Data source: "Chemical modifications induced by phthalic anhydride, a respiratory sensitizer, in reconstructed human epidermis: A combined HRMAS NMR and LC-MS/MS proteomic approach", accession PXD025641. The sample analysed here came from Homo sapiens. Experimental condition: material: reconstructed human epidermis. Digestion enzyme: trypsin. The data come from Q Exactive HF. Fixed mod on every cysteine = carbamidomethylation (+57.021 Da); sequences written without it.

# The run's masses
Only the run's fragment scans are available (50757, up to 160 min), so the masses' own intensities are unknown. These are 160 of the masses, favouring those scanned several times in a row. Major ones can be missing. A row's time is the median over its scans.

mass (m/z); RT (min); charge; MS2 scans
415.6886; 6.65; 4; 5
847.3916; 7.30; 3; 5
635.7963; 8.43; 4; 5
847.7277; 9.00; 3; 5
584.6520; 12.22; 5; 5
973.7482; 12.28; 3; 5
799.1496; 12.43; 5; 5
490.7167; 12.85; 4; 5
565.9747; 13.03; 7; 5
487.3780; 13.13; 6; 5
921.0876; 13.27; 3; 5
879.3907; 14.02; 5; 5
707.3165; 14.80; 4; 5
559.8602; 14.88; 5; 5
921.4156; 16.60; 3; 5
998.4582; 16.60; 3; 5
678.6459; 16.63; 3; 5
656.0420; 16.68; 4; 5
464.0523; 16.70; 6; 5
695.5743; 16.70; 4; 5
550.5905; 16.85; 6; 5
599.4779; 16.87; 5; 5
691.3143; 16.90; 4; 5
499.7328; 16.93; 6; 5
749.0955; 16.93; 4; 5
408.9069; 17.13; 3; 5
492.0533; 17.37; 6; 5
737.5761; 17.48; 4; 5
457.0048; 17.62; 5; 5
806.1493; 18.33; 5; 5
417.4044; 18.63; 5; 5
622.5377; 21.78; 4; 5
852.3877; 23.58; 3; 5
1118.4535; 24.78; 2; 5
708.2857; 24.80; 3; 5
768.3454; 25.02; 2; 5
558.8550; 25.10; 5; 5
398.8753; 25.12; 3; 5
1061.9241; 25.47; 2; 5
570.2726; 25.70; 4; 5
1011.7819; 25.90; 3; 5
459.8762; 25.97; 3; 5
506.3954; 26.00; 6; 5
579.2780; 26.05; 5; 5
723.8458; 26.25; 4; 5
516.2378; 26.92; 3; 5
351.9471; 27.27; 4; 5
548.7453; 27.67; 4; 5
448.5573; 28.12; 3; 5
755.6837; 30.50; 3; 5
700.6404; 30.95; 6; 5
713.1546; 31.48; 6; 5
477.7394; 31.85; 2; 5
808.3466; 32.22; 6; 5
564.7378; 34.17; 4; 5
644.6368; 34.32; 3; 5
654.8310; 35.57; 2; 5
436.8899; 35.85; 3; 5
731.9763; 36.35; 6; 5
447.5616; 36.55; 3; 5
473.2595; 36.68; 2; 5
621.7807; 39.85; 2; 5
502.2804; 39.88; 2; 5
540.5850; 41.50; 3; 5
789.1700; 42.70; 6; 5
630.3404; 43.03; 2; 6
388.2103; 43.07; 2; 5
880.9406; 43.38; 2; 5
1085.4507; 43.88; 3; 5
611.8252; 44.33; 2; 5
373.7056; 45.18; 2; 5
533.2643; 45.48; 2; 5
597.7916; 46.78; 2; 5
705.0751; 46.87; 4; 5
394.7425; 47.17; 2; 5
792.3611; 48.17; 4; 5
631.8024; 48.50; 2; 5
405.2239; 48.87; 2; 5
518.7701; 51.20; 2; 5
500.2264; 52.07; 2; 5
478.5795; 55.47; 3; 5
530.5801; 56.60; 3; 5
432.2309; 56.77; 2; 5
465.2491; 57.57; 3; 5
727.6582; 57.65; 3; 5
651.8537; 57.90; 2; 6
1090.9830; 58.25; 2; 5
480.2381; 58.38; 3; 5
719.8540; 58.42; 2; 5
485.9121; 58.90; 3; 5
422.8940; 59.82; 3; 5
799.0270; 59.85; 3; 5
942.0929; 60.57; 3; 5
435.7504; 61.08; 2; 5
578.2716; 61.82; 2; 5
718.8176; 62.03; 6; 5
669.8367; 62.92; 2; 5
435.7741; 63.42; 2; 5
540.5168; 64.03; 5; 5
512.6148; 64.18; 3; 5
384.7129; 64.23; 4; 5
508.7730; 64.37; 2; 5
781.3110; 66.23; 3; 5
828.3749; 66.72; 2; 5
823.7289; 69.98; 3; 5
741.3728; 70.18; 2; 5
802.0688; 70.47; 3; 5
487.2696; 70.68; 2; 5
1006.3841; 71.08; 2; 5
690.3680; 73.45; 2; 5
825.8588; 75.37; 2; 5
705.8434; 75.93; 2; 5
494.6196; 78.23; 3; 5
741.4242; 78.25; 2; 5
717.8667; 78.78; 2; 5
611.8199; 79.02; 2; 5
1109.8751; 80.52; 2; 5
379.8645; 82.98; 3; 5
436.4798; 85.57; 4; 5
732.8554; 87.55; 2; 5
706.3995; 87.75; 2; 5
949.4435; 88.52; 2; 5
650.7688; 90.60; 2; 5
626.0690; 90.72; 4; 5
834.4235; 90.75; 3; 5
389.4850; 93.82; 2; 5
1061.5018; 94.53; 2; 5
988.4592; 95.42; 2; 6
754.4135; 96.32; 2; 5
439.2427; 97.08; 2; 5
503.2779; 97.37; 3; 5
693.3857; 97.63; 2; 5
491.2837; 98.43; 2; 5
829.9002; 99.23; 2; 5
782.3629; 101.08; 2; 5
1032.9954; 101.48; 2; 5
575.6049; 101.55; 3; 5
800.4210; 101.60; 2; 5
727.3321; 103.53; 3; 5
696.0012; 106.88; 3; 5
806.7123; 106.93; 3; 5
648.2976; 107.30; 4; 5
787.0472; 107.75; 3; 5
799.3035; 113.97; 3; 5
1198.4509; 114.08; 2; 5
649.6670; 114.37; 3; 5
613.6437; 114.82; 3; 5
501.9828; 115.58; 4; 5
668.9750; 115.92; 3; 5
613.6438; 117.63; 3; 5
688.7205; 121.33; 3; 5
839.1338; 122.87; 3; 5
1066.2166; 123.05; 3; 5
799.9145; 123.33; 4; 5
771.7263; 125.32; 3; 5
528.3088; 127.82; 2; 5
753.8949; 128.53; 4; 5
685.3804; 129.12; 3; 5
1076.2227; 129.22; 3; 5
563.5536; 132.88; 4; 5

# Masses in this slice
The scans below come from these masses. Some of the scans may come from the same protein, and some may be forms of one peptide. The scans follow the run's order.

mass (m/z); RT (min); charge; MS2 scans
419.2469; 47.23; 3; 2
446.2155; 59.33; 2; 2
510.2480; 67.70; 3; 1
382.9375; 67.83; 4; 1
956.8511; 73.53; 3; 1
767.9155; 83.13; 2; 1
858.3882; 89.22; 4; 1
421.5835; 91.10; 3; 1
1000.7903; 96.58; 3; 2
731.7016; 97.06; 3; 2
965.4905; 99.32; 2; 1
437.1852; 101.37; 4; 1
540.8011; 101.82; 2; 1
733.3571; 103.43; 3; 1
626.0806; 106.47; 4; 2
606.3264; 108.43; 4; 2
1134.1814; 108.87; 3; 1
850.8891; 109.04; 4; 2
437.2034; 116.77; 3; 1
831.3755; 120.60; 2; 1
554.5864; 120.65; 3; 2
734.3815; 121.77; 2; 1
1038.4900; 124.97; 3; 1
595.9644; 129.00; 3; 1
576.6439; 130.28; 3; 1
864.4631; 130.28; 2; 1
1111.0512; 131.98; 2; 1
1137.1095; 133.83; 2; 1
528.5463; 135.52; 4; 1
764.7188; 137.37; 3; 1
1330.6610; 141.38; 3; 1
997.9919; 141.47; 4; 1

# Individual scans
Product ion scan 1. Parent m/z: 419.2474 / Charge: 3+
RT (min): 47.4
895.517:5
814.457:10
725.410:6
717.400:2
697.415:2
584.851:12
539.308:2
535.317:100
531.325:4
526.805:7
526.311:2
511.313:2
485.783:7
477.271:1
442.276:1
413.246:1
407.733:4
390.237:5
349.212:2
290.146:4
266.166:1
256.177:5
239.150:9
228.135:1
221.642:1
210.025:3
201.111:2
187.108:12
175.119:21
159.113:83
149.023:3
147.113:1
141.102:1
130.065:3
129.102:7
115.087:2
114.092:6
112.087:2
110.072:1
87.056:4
Assignments: 175.119: y1, 290.146: y2, 531.325: y4, 266.166: y4++, 717.400: y5, 814.457: y6, 407.733: y6++, 485.783: y7++, 535.317: y8++, 584.851: y9++, 390.237: y9+++, 187.108: b2, 442.276: b4, 221.642: b4++, 725.410: b6, 201.111: y3-NH3++, 477.271: y7-NH3++, 526.311: y8-H2O++, 526.805: y8-NH3++, 159.113: a2, 697.415: a6, 413.246: precursor-H2O+++, 256.177: internal VR, 539.308: internal VRPW, 112.087: R-NH3 immonium
Best match: SVVRPWIKDR
How sure: 0.99

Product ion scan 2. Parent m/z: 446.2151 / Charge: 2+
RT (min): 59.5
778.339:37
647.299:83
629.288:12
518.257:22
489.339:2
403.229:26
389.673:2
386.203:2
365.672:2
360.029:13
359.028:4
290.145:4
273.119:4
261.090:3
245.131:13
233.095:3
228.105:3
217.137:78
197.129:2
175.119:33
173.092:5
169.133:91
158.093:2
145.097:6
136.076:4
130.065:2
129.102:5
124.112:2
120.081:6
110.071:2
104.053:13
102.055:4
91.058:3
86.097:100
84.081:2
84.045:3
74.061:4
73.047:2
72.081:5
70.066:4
Assignments: 175.119: y1, 290.145: y2, 403.229: y3, 518.257: y4, 647.299: y5, 778.339: y6, 389.673: y6++, 245.131: b2, 158.093: y1-NH3, 273.119: y2-NH3, 386.203: y3-NH3, 629.288: y5-H2O, 217.137: a2, 233.095: internal ME-CO, 261.090: internal ME, 84.045: E-H2O immonium, 86.097: L/I immonium, 102.055: E immonium, 104.053: M immonium
Best match: LMEDLDR
How sure: 0.99

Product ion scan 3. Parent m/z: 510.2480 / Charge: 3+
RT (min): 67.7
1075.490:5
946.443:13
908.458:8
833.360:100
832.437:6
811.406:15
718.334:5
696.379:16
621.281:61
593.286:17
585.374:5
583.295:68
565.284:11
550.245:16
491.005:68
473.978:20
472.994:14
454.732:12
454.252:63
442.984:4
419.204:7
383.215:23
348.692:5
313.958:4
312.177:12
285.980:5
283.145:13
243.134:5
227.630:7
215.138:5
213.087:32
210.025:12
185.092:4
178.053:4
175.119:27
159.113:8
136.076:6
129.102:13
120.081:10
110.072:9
Assignments: 175.119: y1, 312.177: y2, 383.215: y3, 454.252: y4, 227.630: y4++, 583.295: y5, 696.379: y6, 348.692: y6++, 811.406: y7, 908.458: y8, 454.732: y8++, 419.204: b3, 550.245: b4, 621.281: b5, 718.334: b6, 833.360: b7, 946.443: b8, 1075.490: b9, 565.284: y5-H2O, 283.145: y5-H2O++, 593.286: a5, 185.092: internal PD-CO, 213.087: internal PD, 215.138: internal IE-CO, 243.134: internal IE, 110.072: H immonium, 120.081: F immonium
Best match: DRFMAPDIEAAHR
How sure: 0.99

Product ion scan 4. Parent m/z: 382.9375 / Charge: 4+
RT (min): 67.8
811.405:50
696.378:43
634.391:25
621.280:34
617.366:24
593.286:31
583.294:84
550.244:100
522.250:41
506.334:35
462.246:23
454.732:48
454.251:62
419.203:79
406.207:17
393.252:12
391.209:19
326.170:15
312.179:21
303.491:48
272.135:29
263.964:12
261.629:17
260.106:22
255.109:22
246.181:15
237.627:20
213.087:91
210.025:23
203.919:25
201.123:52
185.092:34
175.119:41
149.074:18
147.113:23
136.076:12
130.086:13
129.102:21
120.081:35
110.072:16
Same neutral mass as scan 3, at another charge and at about the same time. Shared peaks include that scan's b5, y1, y2, y4, y5, y6, y7 and y8++.
Assignments: 175.119: y1, 312.179: y2, 454.251: y4, 583.294: y5, 696.378: y6, 811.405: y7, 406.207: y7++, 454.732: y8++, 303.491: y8+++, 272.135: b2, 419.203: b3, 550.244: b4, 621.280: b5, 255.109: b2-NH3, 391.209: a3, 522.250: a4, 593.286: a5, 185.092: internal PD-CO, 213.087: internal PD, 326.170: internal PDI, 110.072: H immonium, 120.081: F immonium
Best match: DRFMAPDIEAAHR
How sure: 0.99

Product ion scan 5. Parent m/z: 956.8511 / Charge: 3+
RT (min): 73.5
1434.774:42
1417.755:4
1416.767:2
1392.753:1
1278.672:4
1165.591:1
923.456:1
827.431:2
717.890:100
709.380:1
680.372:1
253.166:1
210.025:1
Assignments: nothing assigned
Best match: no confident match

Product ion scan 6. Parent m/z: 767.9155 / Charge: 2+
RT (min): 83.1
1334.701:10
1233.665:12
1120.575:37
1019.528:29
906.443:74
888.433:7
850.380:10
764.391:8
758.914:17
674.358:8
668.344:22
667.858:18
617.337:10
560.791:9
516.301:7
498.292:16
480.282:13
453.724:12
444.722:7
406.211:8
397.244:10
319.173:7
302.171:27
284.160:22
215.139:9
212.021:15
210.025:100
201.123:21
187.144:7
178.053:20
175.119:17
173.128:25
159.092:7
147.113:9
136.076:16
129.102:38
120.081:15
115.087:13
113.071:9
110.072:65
Assignments: 175.119: y1, 319.173: y3, 906.443: y8, 453.724: y8++, 1019.528: y9, 1120.575: y10, 560.791: y10++, 1233.665: y11, 617.337: y11++, 1334.701: y12, 667.858: y12++, 201.123: b2, 302.171: b3, 516.301: b5, 888.433: y8-H2O, 444.722: y8-H2O++, 284.160: b3-H2O, 397.244: b4-H2O, 498.292: b5-H2O, 173.128: a2, 758.914: precursor-H2O++, 187.144: internal LT-CO, 215.139: internal LT, 110.072: H immonium, 136.076: Y immonium
Best match: SLTLTIHTSYVGSR
How sure: 0.99

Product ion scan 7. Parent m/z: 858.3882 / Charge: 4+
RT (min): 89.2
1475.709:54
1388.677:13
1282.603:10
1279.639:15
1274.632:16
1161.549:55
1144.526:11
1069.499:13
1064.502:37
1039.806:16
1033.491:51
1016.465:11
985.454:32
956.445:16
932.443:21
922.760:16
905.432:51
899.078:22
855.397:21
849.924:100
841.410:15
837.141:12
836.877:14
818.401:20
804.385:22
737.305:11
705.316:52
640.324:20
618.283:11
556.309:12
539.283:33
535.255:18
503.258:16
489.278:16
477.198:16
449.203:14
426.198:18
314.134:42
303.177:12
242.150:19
Assignments: 489.278: y4, 804.385: y7, 932.443: y8, 1069.499: y9, 535.255: y9++, 1279.639: y11, 640.324: y11++, 1064.502: y19++, 1161.549: y21++, 1282.603: y25++, 855.397: y25+++, 899.078: y26+++, 922.760: y27+++, 956.445: y28+++, 985.454: y29+++, 1039.806: y30+++, 314.134: b3, 477.198: b4, 449.203: a4
Best match: SPEYSTAMGAGGGHPEAFESSTPLHQAEDSQVR
How sure: 0.90
Looks chimeric with: QISNLQQSISDAEQR, charge 2, m/z 858.93; its peaks: 242.150: b2, 303.177: y2, 503.258: y4, 556.309: b5, 618.283: y5, 705.316: y6, 818.401: y7, 905.432: y8, 1033.491: y9, 1274.632: y11, 1388.677: y12, 1475.709: y13

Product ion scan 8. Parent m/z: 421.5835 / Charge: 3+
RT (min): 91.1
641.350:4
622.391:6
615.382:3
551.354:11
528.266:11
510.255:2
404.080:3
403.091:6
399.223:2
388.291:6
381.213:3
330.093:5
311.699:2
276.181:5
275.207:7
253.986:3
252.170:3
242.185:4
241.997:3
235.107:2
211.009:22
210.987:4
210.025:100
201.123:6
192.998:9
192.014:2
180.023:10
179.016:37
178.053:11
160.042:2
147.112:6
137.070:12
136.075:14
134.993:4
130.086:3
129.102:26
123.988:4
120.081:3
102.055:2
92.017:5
Assignments: 147.112: y1, 381.213: y3, 622.391: y5, 311.699: y5++, 399.223: b4, 528.266: b5, 641.350: b6, 129.102: y1-H2O, 130.086: y1-NH3, 201.123: y2-NH3, 510.255: b5-H2O, 102.055: E immonium, 136.075: Y immonium
Best match: LPTSELKIYAK
How sure: 0.99

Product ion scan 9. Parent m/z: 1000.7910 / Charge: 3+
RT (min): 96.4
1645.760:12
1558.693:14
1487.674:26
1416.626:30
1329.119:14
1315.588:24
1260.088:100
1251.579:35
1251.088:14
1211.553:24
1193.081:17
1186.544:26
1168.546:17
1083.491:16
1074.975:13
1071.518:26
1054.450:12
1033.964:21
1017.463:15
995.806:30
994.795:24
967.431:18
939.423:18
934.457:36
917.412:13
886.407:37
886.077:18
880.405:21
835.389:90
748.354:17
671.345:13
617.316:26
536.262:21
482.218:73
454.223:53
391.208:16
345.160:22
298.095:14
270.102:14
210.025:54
Assignments: 617.316: y6, 748.354: y7, 835.389: y8, 934.457: y9, 1071.518: y10, 536.262: y10++, 1186.544: y11, 1315.588: y12, 1416.626: y13, 1487.674: y14, 1558.693: y15, 917.412: y18++, 1017.463: y20++, 1074.975: y21++, 1211.553: y24++, 1260.088: y25++, 886.077: y26+++, 939.423: y27+++, 345.160: b3, 482.218: b4, 967.431: b9, 1033.964: b20++, 1083.491: b21++, 1168.546: y11-H2O, 1251.088: y25-H2O++, 1251.579: y25-NH3++, 454.223: a4, 994.795: precursor-H2O+++, 270.102: internal CH-CO, 298.095: internal CH, 886.407: y26+++ isotope
Best match: ALCHPSSVDSLSTSAATEDHVSMGGWAAR
How sure: 0.99

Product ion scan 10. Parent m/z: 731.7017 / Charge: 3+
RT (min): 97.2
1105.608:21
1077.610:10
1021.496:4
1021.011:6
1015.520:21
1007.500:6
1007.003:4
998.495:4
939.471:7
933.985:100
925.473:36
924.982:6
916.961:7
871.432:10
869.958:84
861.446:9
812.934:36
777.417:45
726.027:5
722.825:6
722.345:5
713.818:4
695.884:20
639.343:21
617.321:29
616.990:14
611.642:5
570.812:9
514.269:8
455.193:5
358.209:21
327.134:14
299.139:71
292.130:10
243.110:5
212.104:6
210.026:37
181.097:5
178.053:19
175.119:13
Assignments: 175.119: y1, 871.432: y7, 514.269: y8++, 570.812: y9++, 639.343: y10++, 695.884: y11++, 777.417: y12++, 812.934: y13++, 869.958: y14++, 933.985: y15++, 1015.520: y16++, 327.134: b2, 455.193: b3, 861.446: y14-NH3++, 924.982: y15-H2O++, 925.473: y15-NH3++, 1007.003: y16-NH3++, 299.139: a2, 726.027: precursor-NH3+++, 243.110: internal QN, 292.130: internal YQ, 1007.500: y16-NH3++ isotope
Best match: YYQNAYLHLRPFYSTTR
How sure: 0.99

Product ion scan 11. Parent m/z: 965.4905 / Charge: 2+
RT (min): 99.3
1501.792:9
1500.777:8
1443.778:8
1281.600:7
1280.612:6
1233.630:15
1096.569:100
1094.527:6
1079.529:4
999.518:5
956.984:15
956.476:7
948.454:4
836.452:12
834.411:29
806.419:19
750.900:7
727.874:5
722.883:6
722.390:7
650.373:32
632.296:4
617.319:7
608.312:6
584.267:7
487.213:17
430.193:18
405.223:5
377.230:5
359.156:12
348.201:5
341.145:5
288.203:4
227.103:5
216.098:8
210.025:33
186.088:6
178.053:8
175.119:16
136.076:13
Assignments: 175.119: y1, 288.203: y2, 650.373: y5, 836.452: y6, 999.518: y7, 1096.569: y8, 1233.630: y9, 617.319: y9++, 1443.778: y11, 722.390: y11++, 1500.777: y12, 750.900: y12++, 359.156: b3, 430.193: b4, 487.213: b5, 584.267: b6, 834.411: b8, 1094.527: b10, 1280.612: b11, 227.103: b2-H2O, 341.145: b3-H2O, 632.296: b11-NH3++, 806.419: a8, 956.476: precursor-H2O++, 956.984: precursor-NH3++, 186.088: internal NA, 216.098: internal TN, 348.201: internal PLH, 405.223: internal GPLH, 136.076: Y immonium, 1501.792: y12 isotope
Best match: [+42.0106]-TTNAGPLHPYWPQHLR
How sure: 0.99

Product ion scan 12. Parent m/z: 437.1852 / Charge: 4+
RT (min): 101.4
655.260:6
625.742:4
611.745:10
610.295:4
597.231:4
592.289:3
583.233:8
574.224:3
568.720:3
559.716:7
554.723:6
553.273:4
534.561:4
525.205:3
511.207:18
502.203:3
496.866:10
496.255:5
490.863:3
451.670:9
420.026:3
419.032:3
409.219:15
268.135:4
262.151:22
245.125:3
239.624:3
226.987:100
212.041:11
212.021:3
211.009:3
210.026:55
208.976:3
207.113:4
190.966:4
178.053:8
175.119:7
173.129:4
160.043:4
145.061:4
Assignments: 175.119: y1, 409.219: y3, 496.255: y4, 625.742: b10++, 239.624: y4-H2O++
Best match: LFGEKSCDFLSSFR plus an iron(III) ion in place of three protons (+52.911 Da), site not determined
How sure: 0.35

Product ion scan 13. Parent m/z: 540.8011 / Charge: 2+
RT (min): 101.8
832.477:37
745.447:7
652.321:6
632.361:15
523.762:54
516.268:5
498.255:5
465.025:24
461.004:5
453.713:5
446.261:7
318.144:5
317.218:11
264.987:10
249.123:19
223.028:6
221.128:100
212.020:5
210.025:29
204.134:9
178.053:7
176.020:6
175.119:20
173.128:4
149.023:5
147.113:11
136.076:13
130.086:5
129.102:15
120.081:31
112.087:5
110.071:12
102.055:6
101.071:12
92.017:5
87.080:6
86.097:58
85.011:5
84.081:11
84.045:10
Assignments: 147.113: y1, 204.134: y2, 317.218: y3, 446.261: y4, 632.361: y6, 745.447: y7, 832.477: y8, 249.123: b2, 129.102: y1-H2O, 130.086: y1-NH3, 318.144: b3-H2O, 221.128: a2, 84.045: E-H2O immonium, 84.081: K-NH3 immonium, 86.097: L/I immonium, 102.055: E immonium, 120.081: F immonium
Best match: TFSLSVEIGK
How sure: 0.99

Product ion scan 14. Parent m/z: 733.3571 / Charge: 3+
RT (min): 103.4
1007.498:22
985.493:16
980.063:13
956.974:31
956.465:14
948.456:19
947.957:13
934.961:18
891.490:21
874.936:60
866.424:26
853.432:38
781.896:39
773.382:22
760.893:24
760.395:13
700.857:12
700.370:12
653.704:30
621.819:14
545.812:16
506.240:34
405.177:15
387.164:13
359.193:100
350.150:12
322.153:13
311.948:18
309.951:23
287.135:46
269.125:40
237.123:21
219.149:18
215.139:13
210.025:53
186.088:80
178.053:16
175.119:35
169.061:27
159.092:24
Assignments: 359.193: y3, 621.819: y10++, 700.370: y11++, 781.896: y12++, 874.936: y13++, 956.465: y14++, 186.088: b2, 287.135: b3, 773.382: y12-NH3++, 866.424: y13-NH3++, 947.957: y14-NH3++, 169.061: b2-NH3, 269.125: b3-H2O, 322.153: internal YW-CO, 350.150: internal YW, 159.092: W immonium, 948.456: y14-NH3++ isotope
Best match: ANTYWYR[+0.9840]EVEREQLPDK
How sure: 0.40

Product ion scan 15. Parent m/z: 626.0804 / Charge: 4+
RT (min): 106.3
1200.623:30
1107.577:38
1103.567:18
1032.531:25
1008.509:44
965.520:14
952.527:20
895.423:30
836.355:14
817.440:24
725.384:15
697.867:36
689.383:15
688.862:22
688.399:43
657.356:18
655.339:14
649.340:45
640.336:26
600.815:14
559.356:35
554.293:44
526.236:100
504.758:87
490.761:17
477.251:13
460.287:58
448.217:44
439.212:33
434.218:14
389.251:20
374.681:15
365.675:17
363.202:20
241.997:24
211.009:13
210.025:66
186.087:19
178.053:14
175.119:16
Assignments: 175.119: y1, 389.251: y3, 460.287: y4, 559.356: y5, 688.399: y6, 817.440: y7, 1032.531: y10, 1103.567: y11, 1200.623: y12, 600.815: y12++, 649.340: y13++, 697.867: y14++, 374.681: b6++, 895.423: b7, 448.217: b7++, 1008.509: b8, 504.758: b8++, 1107.577: b9, 554.293: b9++, 640.336: y13-H2O++, 688.862: y14-H2O++, 365.675: b6-H2O++, 439.212: b7-H2O++, 186.087: internal AGG, 363.202: internal PPPA
Best match: HLHCISFLVPPPAGGTEEVATIR
How sure: 0.99

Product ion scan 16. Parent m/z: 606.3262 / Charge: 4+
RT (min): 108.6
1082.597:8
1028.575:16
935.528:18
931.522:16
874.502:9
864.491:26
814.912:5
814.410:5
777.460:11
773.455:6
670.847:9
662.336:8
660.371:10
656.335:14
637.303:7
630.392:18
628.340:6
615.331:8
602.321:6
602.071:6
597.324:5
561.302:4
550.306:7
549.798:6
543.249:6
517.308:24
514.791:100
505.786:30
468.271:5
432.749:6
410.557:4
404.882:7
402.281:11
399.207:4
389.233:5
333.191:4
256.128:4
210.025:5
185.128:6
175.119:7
Assignments: 389.233: y3, 517.308: y4, 630.392: y5, 777.460: y6, 814.410: b14-H2O++, 814.912: b14-NH3++, 602.071: precursor-NH3++++, 602.321: precursor-NH3++++ isotope
Best match: LLNIWQERSVYGGEFIQQ[+0.9840]LK
How sure: 0.35
Lower-ranked matches: LLNIWQERSVYGGEFIQ[+0.9840]QLK (confidence 0.25)
The peaks do not settle the modification site.

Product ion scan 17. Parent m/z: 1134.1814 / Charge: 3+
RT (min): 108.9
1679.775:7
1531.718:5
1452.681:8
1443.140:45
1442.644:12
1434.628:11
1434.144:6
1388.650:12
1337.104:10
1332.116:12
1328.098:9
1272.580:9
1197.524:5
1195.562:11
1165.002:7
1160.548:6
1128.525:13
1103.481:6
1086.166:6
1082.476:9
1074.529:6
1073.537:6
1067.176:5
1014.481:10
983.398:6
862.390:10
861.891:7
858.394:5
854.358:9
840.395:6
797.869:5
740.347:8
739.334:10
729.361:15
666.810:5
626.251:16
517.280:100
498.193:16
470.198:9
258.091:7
Assignments: 517.280: y4, 729.361: y6, 858.394: y7, 1073.537: y9, 1531.718: y13, 1103.481: y18++, 498.193: b5, 626.251: b6, 739.334: b7, 854.358: b8, 983.398: b9, 1082.476: b10, 1195.562: b11, 666.810: b12++, 740.347: b13++, 861.891: b15++, 1442.644: b25++, 840.395: y7-H2O, 1328.098: b23-NH3++, 1434.144: b25-NH3++, 470.198: a5, 1128.525: precursor-NH3+++, 258.091: internal PC, 862.390: b15++ isotope
Best match: SDSAHQIDEVLHFNEFSQNESKEPDPCLK
How sure: 0.99

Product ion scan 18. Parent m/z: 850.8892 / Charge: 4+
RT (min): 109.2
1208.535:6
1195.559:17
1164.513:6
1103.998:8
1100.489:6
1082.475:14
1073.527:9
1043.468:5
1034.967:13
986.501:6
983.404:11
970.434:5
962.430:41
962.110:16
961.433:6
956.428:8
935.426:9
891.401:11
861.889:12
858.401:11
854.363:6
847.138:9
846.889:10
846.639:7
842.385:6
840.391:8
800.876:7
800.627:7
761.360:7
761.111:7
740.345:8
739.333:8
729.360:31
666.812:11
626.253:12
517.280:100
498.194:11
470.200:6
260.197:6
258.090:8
Same neutral mass as scan 17, at another charge and at about the same time. The peaks in common include scan 17's b11, b12++, b13++, b15++, y4, y6, y7 and y9.
Assignments: 260.197: y2, 517.280: y4, 729.360: y6, 858.401: y7, 986.501: y8, 1073.527: y9, 961.433: y16++, 1034.967: y17++, 498.194: b5, 626.253: b6, 739.333: b7, 854.363: b8, 983.404: b9, 1082.475: b10, 1195.559: b11, 666.812: b12++, 740.345: b13++, 861.889: b15++, 935.426: b16++, 1164.513: b20++, 891.401: b23+++, 840.391: y7-H2O, 970.434: b17-NH3++, 470.200: a5, 846.639: precursor-NH3++++, 258.090: internal PC, 846.889: precursor-NH3++++ isotope, 847.138: precursor-NH3++++ 2nd isotope
Best match: SDSAHQIDEVLHFNEFSQNESKEPDPCLK
How sure: 0.99

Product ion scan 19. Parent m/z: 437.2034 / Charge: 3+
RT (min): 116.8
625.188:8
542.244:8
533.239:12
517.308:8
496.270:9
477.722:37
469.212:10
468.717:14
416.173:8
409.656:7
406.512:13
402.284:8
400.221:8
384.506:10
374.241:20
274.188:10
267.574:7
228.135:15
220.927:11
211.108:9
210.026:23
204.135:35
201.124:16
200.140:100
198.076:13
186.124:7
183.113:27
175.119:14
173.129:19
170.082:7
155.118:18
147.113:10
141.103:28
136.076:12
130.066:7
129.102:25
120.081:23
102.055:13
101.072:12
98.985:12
Assignments: 147.113: y1, 204.135: y2, 374.241: y4, 228.135: b2, 129.102: y1-H2O, 186.124: y2-H2O, 211.108: b2-NH3, 200.140: a2, 101.072: Q immonium, 102.055: E immonium
Best match: NIEDVIAQGIGK plus an iron(III) ion in place of three protons (+52.911 Da), site not determined
How sure: 0.40

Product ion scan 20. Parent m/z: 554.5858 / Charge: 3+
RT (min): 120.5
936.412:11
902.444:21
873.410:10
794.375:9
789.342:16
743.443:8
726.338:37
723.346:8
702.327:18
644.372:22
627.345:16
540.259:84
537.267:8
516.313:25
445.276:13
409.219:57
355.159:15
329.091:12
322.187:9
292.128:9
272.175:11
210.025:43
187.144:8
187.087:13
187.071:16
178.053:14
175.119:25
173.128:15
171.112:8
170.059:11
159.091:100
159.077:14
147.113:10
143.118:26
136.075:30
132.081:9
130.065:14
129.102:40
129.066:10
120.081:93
Assignments: 175.119: y1, 322.187: y2, 409.219: y3, 540.259: y4, 726.338: y5, 873.410: y6, 789.342: b7, 936.412: b8, 355.159: y5-NH3++, 159.077: internal GE-CO, 187.071: internal GE, 120.081: F immonium, 159.091: W immonium
Best match: VKMEDGEFWMSFR
How sure: 0.99

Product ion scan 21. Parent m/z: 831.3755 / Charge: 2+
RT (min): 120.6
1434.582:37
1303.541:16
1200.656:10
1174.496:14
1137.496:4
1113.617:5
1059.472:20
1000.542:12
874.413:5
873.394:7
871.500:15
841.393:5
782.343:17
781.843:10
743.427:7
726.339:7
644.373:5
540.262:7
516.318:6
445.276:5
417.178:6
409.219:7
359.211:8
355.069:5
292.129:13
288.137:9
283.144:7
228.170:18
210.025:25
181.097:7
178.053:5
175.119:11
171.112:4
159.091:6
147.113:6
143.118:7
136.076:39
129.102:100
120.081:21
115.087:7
Same neutral mass as scan 20, at another charge and at about the same time. Shared peaks include that scan's y1, y3, y4 and y5.
Assignments: 175.119: y1, 409.219: y3, 540.262: y4, 726.339: y5, 1059.472: y8, 1174.496: y9, 1303.541: y10, 1434.582: y11, 781.843: y12++, 228.170: b2, 359.211: b3, 120.081: F immonium, 159.091: W immonium, 782.343: y12++ isotope
Best match: VKMEDGEFWMSFR
How sure: 0.99
Looks chimeric with: GIYQSLEGAVQAGQLK, charge 2, m/z 831.45; its peaks: 147.113: y1, 171.112: b2, 445.276: y4, 516.318: y5, 644.373: y6, 871.500: y9, 1000.542: y10, 1200.656: y12

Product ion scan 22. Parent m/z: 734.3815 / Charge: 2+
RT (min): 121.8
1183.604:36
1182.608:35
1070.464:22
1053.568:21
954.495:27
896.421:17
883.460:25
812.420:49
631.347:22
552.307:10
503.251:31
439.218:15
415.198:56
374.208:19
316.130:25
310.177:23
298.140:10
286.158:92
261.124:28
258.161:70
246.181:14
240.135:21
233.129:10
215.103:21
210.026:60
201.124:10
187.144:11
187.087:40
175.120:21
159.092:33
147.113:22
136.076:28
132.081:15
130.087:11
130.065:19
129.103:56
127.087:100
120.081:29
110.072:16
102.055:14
Assignments: 310.177: y2, 439.218: y3, 552.307: y4, 812.420: y6, 883.460: y7, 954.495: y8, 1053.568: y9, 1182.608: y10, 286.158: b2, 415.198: b3, 258.161: a2, 233.129: internal PY-CO, 240.135: internal AAP, 261.124: internal PY, 316.130: internal WE, 374.208: internal PYI, 503.251: internal PYIE, 631.347: internal PYIEK, 102.055: E immonium, 136.076: Y immonium, 159.092: W immonium, 1183.604: y10 isotope
Best match: VWEVAAPYIEKY
How sure: 0.99

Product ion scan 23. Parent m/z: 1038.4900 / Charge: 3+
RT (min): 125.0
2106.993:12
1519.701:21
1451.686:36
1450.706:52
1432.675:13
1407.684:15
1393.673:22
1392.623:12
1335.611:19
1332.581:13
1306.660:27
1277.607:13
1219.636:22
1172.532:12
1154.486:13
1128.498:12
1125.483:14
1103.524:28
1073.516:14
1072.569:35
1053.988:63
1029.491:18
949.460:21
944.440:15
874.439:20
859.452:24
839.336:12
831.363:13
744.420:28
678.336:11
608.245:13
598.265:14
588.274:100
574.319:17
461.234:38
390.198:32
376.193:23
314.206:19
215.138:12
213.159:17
Assignments: 376.193: y3, 588.274: y5, 831.363: y7, 944.440: y8, 1053.988: y18++, 1103.524: y19++, 213.159: b2, 314.206: b3, 1432.675: b13
Best match: IVTMDSNFVPVNDKYSMVELQDPN[+0.9840]SNR
How sure: 0.85

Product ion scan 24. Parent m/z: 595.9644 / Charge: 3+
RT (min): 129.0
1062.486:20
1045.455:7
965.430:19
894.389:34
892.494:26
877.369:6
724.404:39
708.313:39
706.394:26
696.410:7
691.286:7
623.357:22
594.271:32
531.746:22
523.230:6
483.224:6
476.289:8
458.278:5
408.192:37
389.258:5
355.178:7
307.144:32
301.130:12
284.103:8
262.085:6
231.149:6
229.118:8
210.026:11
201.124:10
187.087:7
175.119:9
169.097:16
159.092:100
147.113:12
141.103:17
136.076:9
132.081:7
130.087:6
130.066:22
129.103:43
Assignments: 147.113: y1, 307.144: y2, 408.192: y3, 594.271: y4, 708.313: y5, 894.389: y6, 965.430: y7, 483.224: y7++, 1062.486: y8, 531.746: y8++, 389.258: b3, 476.289: b4, 623.357: b5, 724.404: b6, 892.494: b8, 129.103: y1-H2O, 130.087: y1-NH3, 691.286: y5-NH3, 877.369: y6-NH3, 1045.455: y8-NH3, 523.230: y8-NH3++, 458.278: b4-H2O, 706.394: b6-H2O, 696.410: a6, 141.103: internal PA-CO, 169.097: internal PA, 262.085: internal TC, 301.130: internal WN, 355.178: internal PAW, 159.092: W immonium
Best match: KLFSFTPAWNWTCK
How sure: 0.99

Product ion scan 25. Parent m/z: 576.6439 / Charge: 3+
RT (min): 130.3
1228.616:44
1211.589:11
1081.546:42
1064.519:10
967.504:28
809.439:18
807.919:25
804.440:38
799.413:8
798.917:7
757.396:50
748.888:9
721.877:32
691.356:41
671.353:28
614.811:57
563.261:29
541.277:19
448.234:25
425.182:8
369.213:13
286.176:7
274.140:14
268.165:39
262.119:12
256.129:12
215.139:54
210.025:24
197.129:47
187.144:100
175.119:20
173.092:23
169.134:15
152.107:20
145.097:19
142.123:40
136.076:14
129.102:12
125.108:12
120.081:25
Assignments: 175.119: y1, 448.234: y3, 563.261: y4, 691.356: y5, 804.440: y6, 967.504: y7, 1081.546: y8, 541.277: y8++, 1228.616: y9, 614.811: y9++, 671.353: y10++, 721.877: y11++, 757.396: y12++, 807.919: y13++, 215.139: b2, 286.176: b3, 1064.519: y8-NH3, 1211.589: y9-NH3, 748.888: y12-NH3++, 798.917: y13-H2O++, 799.413: y13-NH3++, 197.129: b2-H2O, 268.165: b3-H2O, 369.213: b4-H2O, 187.144: a2, 145.097: internal TA-CO, 173.092: internal TA, 256.129: internal TAT-H2O, 262.119: internal FN, 274.140: internal TAT, 425.182: internal FNY, 120.081: F immonium, 136.076: Y immonium
Best match: LTATIFNYLKDCIR
How sure: 0.99

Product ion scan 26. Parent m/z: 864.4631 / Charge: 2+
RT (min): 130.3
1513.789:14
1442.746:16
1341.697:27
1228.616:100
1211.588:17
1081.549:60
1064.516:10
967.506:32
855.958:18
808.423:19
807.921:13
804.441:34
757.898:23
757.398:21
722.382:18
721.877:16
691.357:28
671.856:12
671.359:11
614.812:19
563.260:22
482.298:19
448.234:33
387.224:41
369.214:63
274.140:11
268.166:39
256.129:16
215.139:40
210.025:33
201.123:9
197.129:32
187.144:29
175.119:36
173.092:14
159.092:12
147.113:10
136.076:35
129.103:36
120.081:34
Same neutral mass as scan 25, at another charge and at about the same time. The peaks in common include that scan's y7, y8, y9, y9++, y10++, y11++, y12++ and y13++.
Assignments: 175.119: y1, 448.234: y3, 563.260: y4, 691.357: y5, 804.441: y6, 967.506: y7, 1081.549: y8, 1228.616: y9, 614.812: y9++, 1341.697: y10, 671.359: y10++, 1442.746: y11, 721.877: y11++, 1513.789: y12, 757.398: y12++, 807.921: y13++, 215.139: b2, 387.224: b4, 1064.516: y8-NH3, 1211.588: y9-NH3, 197.129: b2-H2O, 268.166: b3-H2O, 369.214: b4-H2O, 482.298: b5-H2O, 187.144: a2, 855.958: precursor-NH3++, 173.092: internal TA, 256.129: internal TAT-H2O, 274.140: internal TAT, 120.081: F immonium, 136.076: Y immonium, 671.856: y10++ isotope, 722.382: y11++ isotope, 757.898: y12++ isotope, 808.423: y13++ isotope
Best match: LTATIFNYLKDCIR
How sure: 0.99

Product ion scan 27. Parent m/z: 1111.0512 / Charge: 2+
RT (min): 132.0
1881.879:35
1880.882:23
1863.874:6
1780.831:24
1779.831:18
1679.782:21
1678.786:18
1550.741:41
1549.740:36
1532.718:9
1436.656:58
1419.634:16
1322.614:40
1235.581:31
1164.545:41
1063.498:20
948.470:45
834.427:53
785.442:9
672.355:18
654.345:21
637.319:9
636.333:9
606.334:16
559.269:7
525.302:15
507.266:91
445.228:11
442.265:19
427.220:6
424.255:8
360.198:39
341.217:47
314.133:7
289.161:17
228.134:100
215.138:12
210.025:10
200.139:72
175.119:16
Assignments: 175.119: y1, 289.161: y2, 360.198: y3, 507.266: y4, 606.334: y5, 834.427: y7, 948.470: y8, 1063.498: y9, 1164.545: y10, 1235.581: y11, 1322.614: y12, 1436.656: y13, 1549.740: y14, 1678.786: y15, 1779.831: y16, 1880.882: y17, 228.134: b2, 341.217: b3, 442.265: b4, 672.355: b6, 785.442: b7, 1419.634: y13-NH3, 1532.718: y14-NH3, 424.255: b4-H2O, 525.302: b5-H2O, 654.345: b6-H2O, 200.139: a2, 215.138: internal IT, 445.228: internal ITTE, 1550.741: y14 isotope, 1679.782: y15 isotope, 1780.831: y16 isotope, 1881.879: y17 isotope
Best match: NIITTELNSATDNPMVFANR
How sure: 0.99

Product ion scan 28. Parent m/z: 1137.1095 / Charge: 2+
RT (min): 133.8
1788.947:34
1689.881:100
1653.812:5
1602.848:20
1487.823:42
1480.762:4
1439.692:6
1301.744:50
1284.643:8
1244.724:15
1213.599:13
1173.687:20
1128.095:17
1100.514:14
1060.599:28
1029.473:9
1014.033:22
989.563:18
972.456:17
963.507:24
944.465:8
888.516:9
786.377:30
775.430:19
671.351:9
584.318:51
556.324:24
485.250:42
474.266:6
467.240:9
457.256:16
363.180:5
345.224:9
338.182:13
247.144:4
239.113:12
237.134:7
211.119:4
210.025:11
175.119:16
Assignments: 175.119: y1, 345.224: y3, 474.266: y4, 775.430: y7, 888.516: y8, 989.563: y9, 1060.599: y10, 1173.687: y11, 1244.724: y12, 1301.744: y13, 1487.823: y14, 1602.848: y15, 1689.881: y16, 1788.947: y17, 963.507: y18++, 1014.033: y19++, 247.144: b2, 485.250: b4, 584.318: b5, 671.351: b6, 786.377: b7, 972.456: b8, 1029.473: b9, 1100.514: b10, 1213.599: b11, 1284.643: b12, 467.240: b4-H2O, 1480.762: b14-H2O, 457.256: a4, 556.324: a5, 944.465: a8, 1128.095: precursor-H2O++, 211.119: internal TH-CO, 237.134: internal HV, 239.113: internal TH, 338.182: internal VTH
Best match: FVTHVSDWGALATISTLEAVR
How sure: 0.90

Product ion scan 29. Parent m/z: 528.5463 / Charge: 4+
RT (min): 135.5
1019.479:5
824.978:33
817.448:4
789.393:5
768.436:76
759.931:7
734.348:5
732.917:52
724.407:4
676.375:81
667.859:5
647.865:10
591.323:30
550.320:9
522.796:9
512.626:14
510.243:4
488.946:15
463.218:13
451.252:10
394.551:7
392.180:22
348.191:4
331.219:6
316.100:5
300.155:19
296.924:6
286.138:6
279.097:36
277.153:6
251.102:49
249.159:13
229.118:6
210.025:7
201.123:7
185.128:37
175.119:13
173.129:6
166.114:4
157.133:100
Assignments: 175.119: y1, 331.219: y2, 166.114: y2++, 522.796: y9++, 591.323: y10++, 394.551: y10+++, 647.865: y11++, 676.375: y12++, 451.252: y12+++, 732.917: y13++, 488.946: y13+++, 768.436: y14++, 512.626: y14+++, 824.978: y15++, 550.320: y15+++, 185.128: b2, 300.155: b3, 463.218: b4, 817.448: b8, 667.859: y12-NH3++, 724.407: y13-NH3++, 157.133: a2, 173.129: internal IS-CO, 201.123: internal IS, 229.118: internal LD, 249.159: internal YL-CO, 251.102: internal DY-CO, 277.153: internal YL, 279.097: internal DY, 348.191: internal YLA, 392.180: internal LDY
Best match: ALDYLAIGIHELAAISERR
How sure: 0.99

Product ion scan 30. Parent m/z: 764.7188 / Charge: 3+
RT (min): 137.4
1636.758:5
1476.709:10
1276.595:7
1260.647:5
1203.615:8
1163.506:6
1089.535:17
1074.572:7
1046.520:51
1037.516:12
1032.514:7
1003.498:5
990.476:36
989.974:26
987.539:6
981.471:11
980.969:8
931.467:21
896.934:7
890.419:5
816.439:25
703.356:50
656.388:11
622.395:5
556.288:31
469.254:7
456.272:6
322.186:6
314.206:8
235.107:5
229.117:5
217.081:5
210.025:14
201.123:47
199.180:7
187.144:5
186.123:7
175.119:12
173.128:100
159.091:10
Assignments: 175.119: y1, 322.186: y2, 469.254: y3, 556.288: y4, 703.356: y5, 816.439: y6, 931.467: y7, 1032.514: y8, 1089.535: y9, 1636.758: y14, 896.934: y15++, 989.974: y16++, 1046.520: y17++, 201.123: b2, 314.206: b3, 656.388: b5, 987.539: b8, 1074.572: b9, 1203.615: b10, 1476.709: b13, 980.969: y16-H2O++, 1037.516: y17-H2O++, 173.128: a2, 217.081: internal SE, 229.117: internal DL, 235.107: internal SF, 456.272: internal IWR, 159.091: W immonium, 981.471: y16-H2O++ isotope, 990.476: y16++ isotope
Best match: SIIWRPSFSEGTDLFSFFR
How sure: 0.99

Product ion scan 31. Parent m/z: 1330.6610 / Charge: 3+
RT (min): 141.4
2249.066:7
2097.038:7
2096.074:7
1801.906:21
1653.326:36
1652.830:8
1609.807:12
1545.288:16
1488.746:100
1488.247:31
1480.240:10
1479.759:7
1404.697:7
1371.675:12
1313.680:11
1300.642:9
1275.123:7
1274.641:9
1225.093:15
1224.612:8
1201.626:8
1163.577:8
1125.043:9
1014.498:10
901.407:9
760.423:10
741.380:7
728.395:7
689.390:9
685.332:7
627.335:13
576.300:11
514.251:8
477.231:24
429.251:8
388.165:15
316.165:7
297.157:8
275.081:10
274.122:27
Assignments: 477.231: y4, 576.300: y5, 689.390: y6, 760.423: y7, 1163.577: y11, 1300.642: y12, 1371.675: y13, 2249.066: y22, 1125.043: y22++, 1225.093: y24++, 1404.697: y27++, 1488.746: y29++, 1545.288: y30++, 1609.807: y31++, 1653.326: y32++, 1801.906: y35++, 274.122: b2, 388.165: b3, 685.332: b6, 901.407: b8, 1014.498: b9, 1480.240: y29-NH3++, 275.081: internal CN, 316.165: internal PAF, 429.251: internal LPAF, 514.251: internal PSLSE, 627.335: internal PSLSEL
Best match: LCNPSLSELPAFLVAEGGLN[+0.9840]SGFMIAHCTAAALVSENK
How sure: 0.75

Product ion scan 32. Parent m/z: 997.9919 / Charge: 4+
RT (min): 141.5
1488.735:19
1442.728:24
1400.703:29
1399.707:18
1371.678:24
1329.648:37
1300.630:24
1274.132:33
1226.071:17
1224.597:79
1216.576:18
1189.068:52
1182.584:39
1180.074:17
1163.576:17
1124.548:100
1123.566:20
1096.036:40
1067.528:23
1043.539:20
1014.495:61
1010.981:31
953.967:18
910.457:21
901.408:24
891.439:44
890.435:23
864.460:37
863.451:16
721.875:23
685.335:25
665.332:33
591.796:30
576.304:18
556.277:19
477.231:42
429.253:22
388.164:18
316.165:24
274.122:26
Assignments: 477.231: y4, 576.304: y5, 1163.576: y11, 1300.630: y12, 1371.678: y13, 910.457: y17++, 953.967: y18++, 1010.981: y19++, 1067.528: y20++, 1096.036: y21++, 1124.548: y22++, 1189.068: y23++, 1224.597: y24++, 1274.132: y25++, 274.122: b2, 388.164: b3, 685.335: b6, 901.408: b8, 1014.495: b9, 1182.584: b11, 1329.648: b12, 1442.728: b13, 1180.074: y23-H2O++, 316.165: internal PAF, 429.253: internal LPAF
Best match: LCNPSLSELPAFLVAEGGLNSGFMIAHCTAAALVSENK
How sure: 0.99

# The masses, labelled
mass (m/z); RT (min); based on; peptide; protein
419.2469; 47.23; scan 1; SVVRPWIKDR; HAL
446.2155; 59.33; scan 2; LMEDLDR; S100A6
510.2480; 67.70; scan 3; DRFMAPDIEAAHR; HAL
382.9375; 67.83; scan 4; DRFMAPDIEAAHR; HAL
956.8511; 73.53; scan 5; unknown; -
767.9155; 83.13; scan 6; SLTLTIHTSYVGSR; A2ML1
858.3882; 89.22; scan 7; SPEYSTAMGAGGGHPEAFESSTPLHQAEDSQVR; A2ML1
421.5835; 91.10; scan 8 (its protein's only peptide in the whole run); LPTSELKIYAK; FSIP2 (rests on one peptide)
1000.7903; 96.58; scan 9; ALCHPSSVDSLSTSAATEDHVSMGGWAAR; HAL
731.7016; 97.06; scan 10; YYQNAYLHLRPFYSTTR; A2ML1
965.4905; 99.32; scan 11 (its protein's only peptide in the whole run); [+42.0106]-TTNAGPLHPYWPQHLR; EBP (rests on one peptide)
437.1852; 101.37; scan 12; LFGEKSCDFLSSFR plus an iron(III) ion in place of three protons (+52.911 Da), site not determined (only a guess); SERPINB6, if the peptide is right
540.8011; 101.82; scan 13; TFSLSVEIGK; A2ML1
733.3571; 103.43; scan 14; ANTYWYR[+0.9840]EVEREQLPDK (only a guess); A2ML1, if the peptide is right
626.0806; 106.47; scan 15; HLHCISFLVPPPAGGTEEVATIR; A2ML1
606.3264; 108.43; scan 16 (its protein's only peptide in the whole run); LLNIWQERSVYGGEFIQQ[+0.9840]LK (only a guess); RPRD1B, if the peptide is right (rests on one peptide)
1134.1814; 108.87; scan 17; SDSAHQIDEVLHFNEFSQNESKEPDPCLK; SERPINB12
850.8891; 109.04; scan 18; SDSAHQIDEVLHFNEFSQNESKEPDPCLK; SERPINB12
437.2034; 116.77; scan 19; NIEDVIAQGIGK with an iron(III) ion in place of three protons (+52.911 Da) (unlocalised) (only a guess); RPLP2, if the peptide is right
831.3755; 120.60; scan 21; VKMEDGEFWMSFR; CAPN1
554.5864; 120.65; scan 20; VKMEDGEFWMSFR; CAPN1
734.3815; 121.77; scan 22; VWEVAAPYIEKY; HAL
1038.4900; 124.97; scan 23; IVTMDSNFVPVNDKYSMVELQDPN[+0.9840]SNR; A2ML1
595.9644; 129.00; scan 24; KLFSFTPAWNWTCK; PYCARD
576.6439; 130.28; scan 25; LTATIFNYLKDCIR; A2ML1
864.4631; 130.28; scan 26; LTATIFNYLKDCIR; A2ML1
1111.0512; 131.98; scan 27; NIITTELNSATDNPMVFANR; HAL
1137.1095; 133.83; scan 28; FVTHVSDWGALATISTLEAVR; CREG1
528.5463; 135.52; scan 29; ALDYLAIGIHELAAISERR; HAL
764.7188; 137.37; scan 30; SIIWRPSFSEGTDLFSFFR; A2ML1
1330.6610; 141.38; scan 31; LCNPSLSELPAFLVAEGGLN[+0.9840]SGFMIAHCTAAALVSENK (uncertain); HAL, if the peptide is right
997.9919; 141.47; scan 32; LCNPSLSELPAFLVAEGGLNSGFMIAHCTAAALVSENK; HAL

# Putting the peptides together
- Scans 1, 3, 4, 9, 22, 27, 29 and 32: 7 peptides of Histidine ammonia-lyase (HAL, P42357). These scans cover residues 416-435, 452-470, 474-540, 585-605 and 612-623 of its 657 residues. Scan 31 may belong here too.
- Scans 6, 7, 10, 13, 15, 23, 25, 26 and 30: 8 peptides of Alpha-2-macroglobulin-like protein 1 (A2ML1, A8K2U0). These scans cover residues 75-97, 141-167, 434-450, 658-676, 698-730, 808-821, 1326-1335 and 1346-1359 of its 1454 residues. Scan 14 may belong here too.